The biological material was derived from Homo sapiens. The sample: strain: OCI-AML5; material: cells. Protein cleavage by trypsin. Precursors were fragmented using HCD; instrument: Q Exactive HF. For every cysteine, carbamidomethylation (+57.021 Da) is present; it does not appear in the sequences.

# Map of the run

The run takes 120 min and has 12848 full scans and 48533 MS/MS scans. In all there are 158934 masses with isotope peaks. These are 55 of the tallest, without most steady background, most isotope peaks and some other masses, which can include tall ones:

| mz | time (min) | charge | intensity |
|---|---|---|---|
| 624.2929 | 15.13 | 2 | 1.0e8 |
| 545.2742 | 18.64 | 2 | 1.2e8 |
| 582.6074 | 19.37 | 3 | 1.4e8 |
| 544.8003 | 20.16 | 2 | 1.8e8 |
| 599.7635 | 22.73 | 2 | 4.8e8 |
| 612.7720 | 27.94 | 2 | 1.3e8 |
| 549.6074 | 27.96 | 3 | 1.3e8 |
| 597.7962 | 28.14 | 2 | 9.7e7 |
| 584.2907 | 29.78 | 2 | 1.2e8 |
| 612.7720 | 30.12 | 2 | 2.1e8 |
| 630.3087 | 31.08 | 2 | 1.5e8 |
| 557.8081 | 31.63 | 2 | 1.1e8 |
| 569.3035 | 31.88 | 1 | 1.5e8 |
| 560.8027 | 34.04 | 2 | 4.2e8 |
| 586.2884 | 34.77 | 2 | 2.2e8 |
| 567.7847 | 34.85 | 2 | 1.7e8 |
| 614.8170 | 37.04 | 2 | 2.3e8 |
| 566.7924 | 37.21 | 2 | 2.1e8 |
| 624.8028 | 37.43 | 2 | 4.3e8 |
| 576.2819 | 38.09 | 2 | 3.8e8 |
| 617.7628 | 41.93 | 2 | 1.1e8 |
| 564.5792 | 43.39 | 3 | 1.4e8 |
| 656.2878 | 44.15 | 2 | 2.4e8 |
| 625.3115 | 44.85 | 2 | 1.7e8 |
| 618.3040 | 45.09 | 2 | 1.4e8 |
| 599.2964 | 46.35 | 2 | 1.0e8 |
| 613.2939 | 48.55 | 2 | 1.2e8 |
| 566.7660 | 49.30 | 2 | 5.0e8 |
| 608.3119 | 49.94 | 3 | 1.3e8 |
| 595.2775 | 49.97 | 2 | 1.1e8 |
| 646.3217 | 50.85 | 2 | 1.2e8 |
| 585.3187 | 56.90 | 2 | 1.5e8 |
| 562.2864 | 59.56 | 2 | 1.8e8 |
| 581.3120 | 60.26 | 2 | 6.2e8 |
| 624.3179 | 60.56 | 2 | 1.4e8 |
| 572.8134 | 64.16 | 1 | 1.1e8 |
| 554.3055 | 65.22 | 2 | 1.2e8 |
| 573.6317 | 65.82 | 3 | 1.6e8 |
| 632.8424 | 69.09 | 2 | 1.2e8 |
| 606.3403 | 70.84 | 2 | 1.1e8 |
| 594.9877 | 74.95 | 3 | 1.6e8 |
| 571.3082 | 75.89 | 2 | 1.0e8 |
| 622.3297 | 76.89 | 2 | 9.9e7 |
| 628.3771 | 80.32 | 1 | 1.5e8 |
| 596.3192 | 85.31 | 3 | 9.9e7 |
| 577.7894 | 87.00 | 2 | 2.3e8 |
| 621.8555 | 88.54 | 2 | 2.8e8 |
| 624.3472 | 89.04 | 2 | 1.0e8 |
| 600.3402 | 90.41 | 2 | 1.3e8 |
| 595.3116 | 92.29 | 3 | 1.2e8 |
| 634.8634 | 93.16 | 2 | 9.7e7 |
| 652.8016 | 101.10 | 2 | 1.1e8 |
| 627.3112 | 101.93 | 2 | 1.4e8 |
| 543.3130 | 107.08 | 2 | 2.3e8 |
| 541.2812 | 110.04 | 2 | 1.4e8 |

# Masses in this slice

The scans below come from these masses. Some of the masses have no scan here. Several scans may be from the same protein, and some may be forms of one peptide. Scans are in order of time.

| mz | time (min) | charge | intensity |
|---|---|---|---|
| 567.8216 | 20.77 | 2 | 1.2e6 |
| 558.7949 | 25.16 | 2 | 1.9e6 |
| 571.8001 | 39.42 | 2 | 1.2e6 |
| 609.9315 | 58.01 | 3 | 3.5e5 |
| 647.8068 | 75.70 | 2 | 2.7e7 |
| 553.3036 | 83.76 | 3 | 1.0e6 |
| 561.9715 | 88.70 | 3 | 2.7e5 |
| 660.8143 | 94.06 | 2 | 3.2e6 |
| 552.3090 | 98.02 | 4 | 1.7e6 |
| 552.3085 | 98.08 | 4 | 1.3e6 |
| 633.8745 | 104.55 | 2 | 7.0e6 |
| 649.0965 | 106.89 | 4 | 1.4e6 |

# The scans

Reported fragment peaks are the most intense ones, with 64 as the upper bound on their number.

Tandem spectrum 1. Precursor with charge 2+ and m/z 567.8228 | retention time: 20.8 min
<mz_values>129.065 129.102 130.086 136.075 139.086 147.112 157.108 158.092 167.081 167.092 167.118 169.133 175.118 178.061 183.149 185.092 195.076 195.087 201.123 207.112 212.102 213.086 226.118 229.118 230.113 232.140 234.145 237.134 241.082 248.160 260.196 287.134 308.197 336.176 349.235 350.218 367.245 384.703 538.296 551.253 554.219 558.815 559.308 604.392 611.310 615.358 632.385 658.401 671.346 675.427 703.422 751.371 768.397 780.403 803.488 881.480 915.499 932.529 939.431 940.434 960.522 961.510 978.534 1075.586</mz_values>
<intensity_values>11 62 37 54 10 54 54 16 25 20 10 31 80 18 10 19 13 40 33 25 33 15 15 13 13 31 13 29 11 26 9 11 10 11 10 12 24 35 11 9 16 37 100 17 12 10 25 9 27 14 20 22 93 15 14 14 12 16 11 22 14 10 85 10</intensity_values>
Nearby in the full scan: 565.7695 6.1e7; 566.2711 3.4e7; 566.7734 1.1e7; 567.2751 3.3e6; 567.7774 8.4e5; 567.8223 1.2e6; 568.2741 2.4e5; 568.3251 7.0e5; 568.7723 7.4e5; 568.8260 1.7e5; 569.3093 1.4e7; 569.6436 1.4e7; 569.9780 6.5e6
Annotated peaks: y1 (175.118), y6 (671.346), y6²⁺ (336.176), y7 (768.397), y7²⁺ (384.703), y8 (881.480), y9 (978.534), b3 (367.245), b6 (632.385), b7 (703.422), b9 (960.522), y1-H2O (157.108), y1-NH3 (158.092), y2-NH3 (287.134), y7-NH3 (751.371), y9-NH3 (961.510), b2-NH3 (237.134), b3-H2O (349.235), b3-NH3 (350.218), b6-NH3 (615.358), a6 (604.392), a7 (675.427), a9 (932.529), prec-H2O²⁺ (558.815), prec-NH3²⁺ (559.308), PLP internal (308.197)
Likeliest peptide: RPLPPAAQER
Estimated probability: 99%
Runners-up: none
From: Thymidylate synthase (TYMS, P04818)

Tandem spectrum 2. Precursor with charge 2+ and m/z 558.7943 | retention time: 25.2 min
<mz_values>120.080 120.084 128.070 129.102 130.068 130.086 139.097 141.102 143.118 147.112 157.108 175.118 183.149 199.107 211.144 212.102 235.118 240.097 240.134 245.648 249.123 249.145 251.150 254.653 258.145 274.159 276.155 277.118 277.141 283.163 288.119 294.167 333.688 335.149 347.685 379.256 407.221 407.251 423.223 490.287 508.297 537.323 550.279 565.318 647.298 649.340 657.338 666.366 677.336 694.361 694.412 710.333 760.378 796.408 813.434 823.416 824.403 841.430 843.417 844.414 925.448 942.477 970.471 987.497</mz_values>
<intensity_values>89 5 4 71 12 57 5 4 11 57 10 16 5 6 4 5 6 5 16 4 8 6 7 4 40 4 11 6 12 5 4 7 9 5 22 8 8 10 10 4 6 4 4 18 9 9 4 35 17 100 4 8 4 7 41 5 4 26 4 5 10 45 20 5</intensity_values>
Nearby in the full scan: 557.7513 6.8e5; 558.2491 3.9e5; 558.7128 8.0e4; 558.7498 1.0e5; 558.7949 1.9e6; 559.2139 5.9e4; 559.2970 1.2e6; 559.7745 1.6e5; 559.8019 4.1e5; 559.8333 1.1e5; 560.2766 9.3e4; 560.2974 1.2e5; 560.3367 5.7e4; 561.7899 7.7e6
Annotated peaks: y1 (147.112), y2 (276.155), y3 (423.223), y6 (710.333), y7 (823.416), b2 (294.167), b3 (407.251), b4 (508.297), b4²⁺ (254.653), b5 (565.318), b5²⁺ (283.163), b6 (694.361), b6²⁺ (347.685), b7 (841.430), b8 (970.471), y1-H2O (129.102), y1-NH3 (130.086), y2-H2O (258.145), b2-NH3 (277.141), b4-H2O (490.287), b4-H2O²⁺ (245.648), b5-H2O²⁺ (274.159), b6-NH3 (677.336), b7-NH3 (824.403), a3 (379.256), a5 (537.323), a6 (666.366), a7 (813.434), a8 (942.477), prec-NH3²⁺ (550.279), EF-CO internal (249.123), HL internal (251.150), EF internal (277.118), TGE internal (288.119), imm. F (120.080)
Likeliest peptide: RHLTGEFEK
Estimated probability: 99%
Runners-up: none
From: GTP-binding nuclear protein Ran (RAN, P62826)

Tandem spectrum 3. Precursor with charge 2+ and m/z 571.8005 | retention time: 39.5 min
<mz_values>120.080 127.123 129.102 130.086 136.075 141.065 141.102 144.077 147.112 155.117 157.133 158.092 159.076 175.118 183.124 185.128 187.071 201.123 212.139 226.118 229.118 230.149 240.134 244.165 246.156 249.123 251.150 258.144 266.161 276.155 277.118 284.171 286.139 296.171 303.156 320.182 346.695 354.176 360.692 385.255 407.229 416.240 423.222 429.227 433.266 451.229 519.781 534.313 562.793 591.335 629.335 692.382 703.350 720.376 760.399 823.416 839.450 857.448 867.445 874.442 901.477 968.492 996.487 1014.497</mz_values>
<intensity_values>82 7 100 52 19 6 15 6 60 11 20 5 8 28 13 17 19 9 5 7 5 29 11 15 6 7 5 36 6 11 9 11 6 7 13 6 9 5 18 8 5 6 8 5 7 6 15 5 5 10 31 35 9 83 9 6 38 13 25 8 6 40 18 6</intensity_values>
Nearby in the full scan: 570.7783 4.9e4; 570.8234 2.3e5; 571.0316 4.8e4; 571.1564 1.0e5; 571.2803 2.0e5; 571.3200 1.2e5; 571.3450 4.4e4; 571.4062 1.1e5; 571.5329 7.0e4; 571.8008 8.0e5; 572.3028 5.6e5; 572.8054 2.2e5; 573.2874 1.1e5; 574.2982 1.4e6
Against scan 2, this peptide measures about 26.01 Da heavier. Shared peaks include scan 2's y1, y2, y3 and y7. Moved by the same mass, divided by the ion's charge: that scan's b2 to 320.182, b3 to 433.266, b4 to 534.313, b5 to 591.335, b5²⁺ to 296.171.
Annotated peaks: y1 (147.112), y2 (276.155), y3 (423.222), y7 (823.416), b1 (183.124), b2 (320.182), b3 (433.266), b4 (534.313), b5 (591.335), b5²⁺ (296.171), b6 (720.376), b6²⁺ (360.692), b7 (867.445), b8 (996.487), y1-H2O (129.102), y1-NH3 (130.086), y2-H2O (258.144), b2-NH3 (303.156), b3-NH3 (416.240), b6-NH3 (703.350), a6 (692.382), a7 (839.450), a8 (968.492), prec-H2O²⁺ (562.793), TG-H2O internal (141.065), TG internal (159.076), GE internal (187.071), EF-CO internal (249.123), HL internal (251.150), EF internal (277.118), imm. F (120.080)
Likeliest peptide: [Delta:H(2)C(2)]-RHLTGEFEK
Estimated probability: 85%
Runners-up: none
From: GTP-binding nuclear protein Ran (RAN, P62826)

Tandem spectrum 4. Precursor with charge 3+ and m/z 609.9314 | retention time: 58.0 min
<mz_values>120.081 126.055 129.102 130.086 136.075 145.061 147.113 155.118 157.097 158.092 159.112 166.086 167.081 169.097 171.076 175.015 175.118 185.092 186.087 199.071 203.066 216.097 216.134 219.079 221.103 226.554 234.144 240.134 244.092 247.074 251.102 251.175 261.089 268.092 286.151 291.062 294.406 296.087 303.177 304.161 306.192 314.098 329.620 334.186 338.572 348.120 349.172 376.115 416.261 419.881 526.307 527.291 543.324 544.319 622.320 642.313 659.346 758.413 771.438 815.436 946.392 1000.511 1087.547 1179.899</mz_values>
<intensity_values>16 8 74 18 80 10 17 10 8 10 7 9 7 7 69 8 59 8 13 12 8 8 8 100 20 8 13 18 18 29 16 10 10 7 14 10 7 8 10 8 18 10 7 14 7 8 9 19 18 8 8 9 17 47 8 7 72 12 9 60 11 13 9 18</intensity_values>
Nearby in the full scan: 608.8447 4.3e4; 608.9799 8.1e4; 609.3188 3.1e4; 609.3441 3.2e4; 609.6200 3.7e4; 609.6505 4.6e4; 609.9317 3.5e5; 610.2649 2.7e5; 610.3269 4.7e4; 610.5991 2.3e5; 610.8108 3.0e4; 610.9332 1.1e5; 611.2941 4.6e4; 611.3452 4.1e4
Annotated peaks: y1 (175.118), y2 (303.177), y3 (416.261), y4 (544.319), y5 (659.346), y6 (758.413), y7 (815.436), y9 (1000.511), y10 (1087.547), b2 (247.074), b3 (376.115), y1-NH3 (158.092), y2-NH3 (286.151), y4-H2O (526.307), y4-NH3 (527.291), y5-NH3 (642.313), a2 (219.079), a3 (348.120), GV-CO internal (129.102), SG internal (145.061), GV internal (157.097), GQ internal (186.087), SD internal (203.066), DQ-CO internal (216.097), DQ internal (244.092), YS internal (251.102), ME internal (261.089), imm. Y (136.075)
Likeliest peptide: DMESDYSGQGVDQLQR
Estimated probability: 99%
Runners-up: none
From: Thymidylate synthase (TYMS, P04818)

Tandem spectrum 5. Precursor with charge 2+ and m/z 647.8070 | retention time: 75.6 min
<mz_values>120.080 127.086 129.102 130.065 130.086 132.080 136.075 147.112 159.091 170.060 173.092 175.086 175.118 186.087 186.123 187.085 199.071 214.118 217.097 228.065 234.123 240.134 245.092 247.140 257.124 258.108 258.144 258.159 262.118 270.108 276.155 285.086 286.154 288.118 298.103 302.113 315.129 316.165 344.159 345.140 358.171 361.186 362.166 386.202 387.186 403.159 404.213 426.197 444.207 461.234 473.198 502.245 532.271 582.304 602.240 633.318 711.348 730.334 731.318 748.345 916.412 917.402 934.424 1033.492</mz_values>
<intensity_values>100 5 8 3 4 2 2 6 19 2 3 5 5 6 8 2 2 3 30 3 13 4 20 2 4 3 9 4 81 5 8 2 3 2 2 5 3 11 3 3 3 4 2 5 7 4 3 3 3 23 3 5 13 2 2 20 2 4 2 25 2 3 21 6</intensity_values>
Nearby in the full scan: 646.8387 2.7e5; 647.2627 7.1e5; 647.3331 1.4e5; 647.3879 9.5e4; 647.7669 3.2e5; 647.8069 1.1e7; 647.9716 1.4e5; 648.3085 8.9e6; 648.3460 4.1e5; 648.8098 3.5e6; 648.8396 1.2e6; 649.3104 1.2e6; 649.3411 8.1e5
Annotated peaks: y1 (147.112), y2 (276.155), y3 (404.213), y4 (461.234), y5 (532.271), y6 (633.318), y7 (748.345), y8 (934.424), y9 (1033.492), b2 (262.118), b3 (361.186), y1-H2O (129.102), y1-NH3 (130.086), y2-H2O (258.144), y3-H2O (386.202), y3-NH3 (387.186), y4-NH3 (444.207), y7-H2O (730.334), y7-NH3 (731.318), y8-H2O (916.412), y8-NH3 (917.402), b2-NH3 (245.092), b3-NH3 (344.159), a2 (234.123), TA internal (173.092), GQ internal (186.087), NV-CO internal (186.123), NV internal (214.118), AGQ internal (257.124), QE internal (258.108), VW-CO internal (258.159), DTA-H2O internal (270.108), VW internal (286.154), DTA internal (288.118), WD internal (302.113), GQE internal (315.129), DTAG internal (345.140), TAGQ internal (358.171), WDT internal (403.159), imm. F (120.080), imm. W (159.091)
Likeliest peptide: FNVWDTAGQEK
Estimated probability: 99%
Runners-up: none
From: GTP-binding nuclear protein Ran (RAN, P62826)

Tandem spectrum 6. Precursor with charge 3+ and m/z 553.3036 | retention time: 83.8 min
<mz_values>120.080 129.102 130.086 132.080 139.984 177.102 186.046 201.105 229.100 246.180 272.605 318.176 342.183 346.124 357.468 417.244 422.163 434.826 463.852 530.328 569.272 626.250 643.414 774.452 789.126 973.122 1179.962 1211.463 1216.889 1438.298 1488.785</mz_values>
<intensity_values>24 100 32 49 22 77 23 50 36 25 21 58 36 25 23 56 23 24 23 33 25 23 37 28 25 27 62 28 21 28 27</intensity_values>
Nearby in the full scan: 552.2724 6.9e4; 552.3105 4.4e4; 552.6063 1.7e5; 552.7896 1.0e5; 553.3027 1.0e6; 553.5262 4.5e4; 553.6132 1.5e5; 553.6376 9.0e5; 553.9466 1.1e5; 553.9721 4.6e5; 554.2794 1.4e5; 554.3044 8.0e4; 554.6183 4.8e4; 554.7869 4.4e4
Annotated peaks: y3 (318.176), y4 (417.244), y5 (530.328), y6 (643.414), y7 (774.452), y1-H2O (129.102), y1-NH3 (130.086), PMI internal (342.183), DTE internal (346.124)
Likeliest peptide: VKDTEDVPMILVGNK
Estimated probability: 90%
Runners-up: none
From: Ras-related protein Rap-1A (RAP1A, P62834)

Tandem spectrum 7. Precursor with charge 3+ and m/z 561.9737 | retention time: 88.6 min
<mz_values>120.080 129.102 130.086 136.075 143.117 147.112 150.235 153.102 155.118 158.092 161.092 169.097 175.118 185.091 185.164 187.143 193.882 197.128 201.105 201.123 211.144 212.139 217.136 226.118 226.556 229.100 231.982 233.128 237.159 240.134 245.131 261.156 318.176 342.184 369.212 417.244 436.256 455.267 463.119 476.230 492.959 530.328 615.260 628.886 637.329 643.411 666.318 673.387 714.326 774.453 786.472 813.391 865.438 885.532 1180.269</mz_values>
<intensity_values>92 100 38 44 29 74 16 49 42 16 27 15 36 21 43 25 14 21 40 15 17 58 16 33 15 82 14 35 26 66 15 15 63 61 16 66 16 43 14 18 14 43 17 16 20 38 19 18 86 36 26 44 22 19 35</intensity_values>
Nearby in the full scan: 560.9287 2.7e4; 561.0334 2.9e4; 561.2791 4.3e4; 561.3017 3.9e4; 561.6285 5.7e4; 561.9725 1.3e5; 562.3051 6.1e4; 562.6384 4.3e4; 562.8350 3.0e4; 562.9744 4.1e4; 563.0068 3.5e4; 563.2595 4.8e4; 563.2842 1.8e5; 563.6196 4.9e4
Compared with scan 6, the neutral mass is about 26.01 Da heavier. Recurring here: that scan's y3, y4, y5, y6 and y7.
Annotated peaks: y1 (147.112), y2 (261.156), y3 (318.176), y4 (417.244), y5 (530.328), y6 (643.411), y7 (774.453), y8²⁺ (436.256), b3 (369.212), b6 (714.326), b7 (813.391), y1-H2O (129.102), y1-NH3 (130.086), b2-NH3 (237.159), PMI internal (342.184), PMIL internal (455.267)
Likeliest peptide: [Delta:H(2)C(2)]-VKDTEDVPMILVGNK
Estimated probability: 85%
Runners-up: none
From: Ras-related protein Rap-1A (RAP1A, P62834)

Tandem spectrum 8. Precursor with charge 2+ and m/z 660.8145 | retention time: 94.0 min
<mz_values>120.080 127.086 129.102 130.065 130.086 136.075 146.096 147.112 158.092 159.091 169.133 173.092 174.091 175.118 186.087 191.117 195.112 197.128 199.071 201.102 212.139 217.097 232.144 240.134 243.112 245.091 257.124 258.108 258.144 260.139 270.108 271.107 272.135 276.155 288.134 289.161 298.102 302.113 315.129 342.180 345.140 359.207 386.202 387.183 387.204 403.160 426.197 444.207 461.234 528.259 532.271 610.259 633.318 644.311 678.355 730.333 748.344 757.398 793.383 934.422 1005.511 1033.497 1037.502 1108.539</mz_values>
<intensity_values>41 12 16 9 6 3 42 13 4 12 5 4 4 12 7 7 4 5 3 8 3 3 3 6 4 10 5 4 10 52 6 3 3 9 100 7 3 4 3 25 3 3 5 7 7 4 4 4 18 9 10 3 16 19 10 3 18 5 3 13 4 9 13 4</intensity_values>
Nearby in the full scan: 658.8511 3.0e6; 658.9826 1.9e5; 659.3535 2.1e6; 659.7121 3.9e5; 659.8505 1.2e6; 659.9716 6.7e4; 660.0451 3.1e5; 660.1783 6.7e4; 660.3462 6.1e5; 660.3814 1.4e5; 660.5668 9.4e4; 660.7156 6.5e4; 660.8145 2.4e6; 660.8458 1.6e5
Relative to scan 5, this peptide measures about 26.01 Da heavier. The peaks in common include scan 5's y1, y2, y4, y5, y6, y7, y8 and y9. Shifted by that mass: that scan's b2 to 288.134, b3 to 387.204.
Annotated peaks: y1 (147.112), y2 (276.155), y4 (461.234), y5 (532.271), y6 (633.318), y7 (748.344), y8 (934.422), y9 (1033.497), b1 (174.091), b2 (288.134), b3 (387.204), y1-H2O (129.102), y1-NH3 (130.086), y2-H2O (258.144), y3-H2O (386.202), y3-NH3 (387.183), y4-NH3 (444.207), y7-H2O (730.333), b2-NH3 (271.107), a1 (146.096), a2 (260.139), a3 (359.207), GQ-CO internal (158.092), TA internal (173.092), GQ internal (186.087), AGQ internal (257.124), QE internal (258.108), WD internal (302.113), GQE internal (315.129), DTAG internal (345.140), WDT internal (403.160), imm. F (120.080), imm. W (159.091)
Likeliest peptide: [Delta:H(2)C(2)]-FNVWDTAGQEK
Estimated probability: 85%
Runners-up: none
From: GTP-binding nuclear protein Ran (RAN, P62826)

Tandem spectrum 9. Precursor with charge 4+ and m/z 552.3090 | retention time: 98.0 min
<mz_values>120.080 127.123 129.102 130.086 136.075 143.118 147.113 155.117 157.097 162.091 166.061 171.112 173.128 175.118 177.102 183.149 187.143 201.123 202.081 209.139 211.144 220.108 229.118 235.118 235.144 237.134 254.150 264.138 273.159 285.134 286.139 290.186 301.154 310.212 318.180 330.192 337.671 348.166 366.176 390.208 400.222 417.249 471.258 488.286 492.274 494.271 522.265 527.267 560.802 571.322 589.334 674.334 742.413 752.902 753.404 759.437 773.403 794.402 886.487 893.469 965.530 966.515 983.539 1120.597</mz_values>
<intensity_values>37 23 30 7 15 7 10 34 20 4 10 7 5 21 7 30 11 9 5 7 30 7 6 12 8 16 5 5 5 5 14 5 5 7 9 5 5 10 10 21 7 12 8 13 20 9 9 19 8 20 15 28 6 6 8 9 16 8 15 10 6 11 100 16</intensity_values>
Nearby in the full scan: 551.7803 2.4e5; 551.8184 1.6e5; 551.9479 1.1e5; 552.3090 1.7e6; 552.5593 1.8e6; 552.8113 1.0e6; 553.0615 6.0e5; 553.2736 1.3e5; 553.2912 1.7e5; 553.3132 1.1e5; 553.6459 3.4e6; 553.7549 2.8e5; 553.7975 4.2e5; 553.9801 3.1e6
Annotated peaks: y1 (175.118), y3 (390.208), y4 (527.267), y4²⁺ (264.138), y5 (674.334), y5²⁺ (337.671), y6 (773.403), y7 (886.487), y8 (983.539), y8²⁺ (492.274), y9 (1120.597), y9²⁺ (560.802), y13²⁺ (752.902), b1 (155.117), b2 (318.180), b3 (417.249), b4 (488.286), b5 (589.334), b7 (759.437), y8-H2O (965.530), y8-NH3 (966.515), b2-NH3 (301.154), b3-NH3 (400.222), b4-NH3 (471.258), b5-H2O (571.322), b7-NH3 (742.413), a1 (127.123), a2 (290.186), GV-CO internal (129.102), VA-CO internal (143.118), GV internal (157.097), VA internal (171.112), PL-CO internal (183.149), VE-CO internal (201.123), VH-CO internal (209.139), PL internal (211.144), VE internal (229.118), HP internal (235.118), VH internal (237.134), FH internal (285.134), GVE internal (286.139), PLV internal (310.212), EVH-H2O internal (348.166), EVH internal (366.176), imm. F (120.080), imm. Y (136.075), y13²⁺ 13C (753.404)
Likeliest peptide: [Delta:H(2)C(2)]-KYVATLGVEVHPLVFHTNR
Estimated probability: 90%
Runners-up: none
From: GTP-binding nuclear protein Ran (RAN, P62826)

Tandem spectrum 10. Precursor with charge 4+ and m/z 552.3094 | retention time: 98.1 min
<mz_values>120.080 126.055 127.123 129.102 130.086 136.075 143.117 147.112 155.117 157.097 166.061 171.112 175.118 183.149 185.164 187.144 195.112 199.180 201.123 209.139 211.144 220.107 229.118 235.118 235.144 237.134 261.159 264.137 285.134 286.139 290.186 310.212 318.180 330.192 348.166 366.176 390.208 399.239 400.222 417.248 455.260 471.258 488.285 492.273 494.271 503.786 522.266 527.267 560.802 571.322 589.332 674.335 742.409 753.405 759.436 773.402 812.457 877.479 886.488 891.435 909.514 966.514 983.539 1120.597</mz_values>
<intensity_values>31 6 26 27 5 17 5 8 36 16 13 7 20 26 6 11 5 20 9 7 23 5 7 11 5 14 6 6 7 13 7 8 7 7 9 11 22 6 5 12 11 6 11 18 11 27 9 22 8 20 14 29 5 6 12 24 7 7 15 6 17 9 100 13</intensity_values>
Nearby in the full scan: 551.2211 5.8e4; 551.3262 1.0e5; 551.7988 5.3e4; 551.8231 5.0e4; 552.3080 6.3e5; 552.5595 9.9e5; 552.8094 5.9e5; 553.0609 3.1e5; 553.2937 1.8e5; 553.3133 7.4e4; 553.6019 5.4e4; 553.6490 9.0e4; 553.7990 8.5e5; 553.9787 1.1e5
Same precursor as scan 9 and at about the same time. The peaks in common include that scan's y4²⁺, y5, y6, y7, y8, y8²⁺, y9 and y9²⁺.
Annotated peaks: y1 (175.118), y3 (390.208), y4 (527.267), y4²⁺ (264.137), y5 (674.335), y6 (773.402), y7 (886.488), y8 (983.539), y8²⁺ (492.273), y9 (1120.597), y9²⁺ (560.802), b1 (155.117), b2 (318.180), b3 (417.248), b4 (488.285), b5 (589.332), b7 (759.436), y8-NH3 (966.514), b3-H2O (399.239), b3-NH3 (400.222), b4-NH3 (471.258), b5-H2O (571.322), b7-NH3 (742.409), a1 (127.123), a2 (290.186), GV-CO internal (129.102), VA-CO internal (143.117), GV internal (157.097), VA internal (171.112), PL-CO internal (183.149), VE-CO internal (201.123), VH-CO internal (209.139), PL internal (211.144), VE internal (229.118), HP internal (235.118), VH internal (237.134), FH internal (285.134), GVE internal (286.139), PLV internal (310.212), EVH-H2O internal (348.166), EVH internal (366.176), imm. F (120.080), imm. Y (136.075)
Likeliest peptide: [Delta:H(2)C(2)]-KYVATLGVEVHPLVFHTNR
Estimated probability: 90%
Runners-up: none
From: GTP-binding nuclear protein Ran (RAN, P62826)

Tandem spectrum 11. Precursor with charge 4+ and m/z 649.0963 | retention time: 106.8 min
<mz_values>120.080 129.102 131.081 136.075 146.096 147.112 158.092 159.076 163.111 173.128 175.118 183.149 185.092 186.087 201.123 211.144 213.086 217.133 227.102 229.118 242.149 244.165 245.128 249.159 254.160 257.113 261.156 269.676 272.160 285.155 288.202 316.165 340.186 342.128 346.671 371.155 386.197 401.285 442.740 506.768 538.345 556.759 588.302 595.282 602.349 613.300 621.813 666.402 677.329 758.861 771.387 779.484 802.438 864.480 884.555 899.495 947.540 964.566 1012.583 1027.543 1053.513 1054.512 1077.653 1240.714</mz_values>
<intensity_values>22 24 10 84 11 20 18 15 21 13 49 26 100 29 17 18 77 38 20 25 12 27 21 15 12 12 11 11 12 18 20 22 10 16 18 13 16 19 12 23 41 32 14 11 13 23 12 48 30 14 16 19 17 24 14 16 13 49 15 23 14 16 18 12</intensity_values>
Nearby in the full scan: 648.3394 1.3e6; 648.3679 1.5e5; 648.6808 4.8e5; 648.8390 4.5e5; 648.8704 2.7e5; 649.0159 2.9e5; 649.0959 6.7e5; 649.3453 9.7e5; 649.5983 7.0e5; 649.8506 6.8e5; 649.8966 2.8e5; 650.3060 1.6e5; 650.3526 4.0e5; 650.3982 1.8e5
Annotated peaks: y1 (175.118), y2 (288.202), y3 (401.285), y4 (538.345), y4²⁺ (269.676), y5 (666.402), y6 (779.484), y8 (964.566), y9 (1077.653), y10 (1240.714), b2 (213.086), b3 (342.128), b5 (595.282), b6²⁺ (346.671), b10²⁺ (556.759), b11²⁺ (613.300), b12²⁺ (677.329), b13²⁺ (758.861), y1-NH3 (158.092), y8-NH3 (947.540), a2 (185.092), GQ internal (186.087), EP internal (227.102), LQ internal (242.149), PR internal (254.160), imm. Y (136.075)
Likeliest peptide: [Delta:H(2)C(2)]-DAEPRPPHGELQYLGQIQHILR
Estimated probability: 90%
Runners-up: none
From: Thymidylate synthase (TYMS, P04818)

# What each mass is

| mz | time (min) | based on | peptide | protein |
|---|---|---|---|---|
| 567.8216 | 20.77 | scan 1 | RPLPPAAQER | TYMS |
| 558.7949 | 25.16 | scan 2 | RHLTGEFEK | RAN |
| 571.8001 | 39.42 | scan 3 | [Delta:H(2)C(2)]-RHLTGEFEK | RAN |
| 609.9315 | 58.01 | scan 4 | DMESDYSGQGVDQLQR | TYMS |
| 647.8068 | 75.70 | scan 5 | FNVWDTAGQEK | RAN |
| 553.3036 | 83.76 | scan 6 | VKDTEDVPMILVGNK | RAP1A |
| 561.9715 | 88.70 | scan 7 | [Delta:H(2)C(2)]-VKDTEDVPMILVGNK | RAP1A |
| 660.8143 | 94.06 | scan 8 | [Delta:H(2)C(2)]-FNVWDTAGQEK | RAN |
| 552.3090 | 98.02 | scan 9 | [Delta:H(2)C(2)]-KYVATLGVEVHPLVFHTNR | RAN |
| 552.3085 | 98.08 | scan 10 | [Delta:H(2)C(2)]-KYVATLGVEVHPLVFHTNR | RAN |
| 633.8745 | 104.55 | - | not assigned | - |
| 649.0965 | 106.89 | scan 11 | [Delta:H(2)C(2)]-DAEPRPPHGELQYLGQIQHILR | TYMS |

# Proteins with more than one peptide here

- Scans 1, 4 and 11: 3 peptides of Thymidylate synthase (TYMS, P04818). These scans cover residues 11-42 and 148-163 of its 313 residues.
- Scans 2, 3, 5, 8, 9 and 10: 3 peptides of GTP-binding nuclear protein Ran (RAN, P62826). These scans cover residues 29-56 and 61-71 of its 216 residues.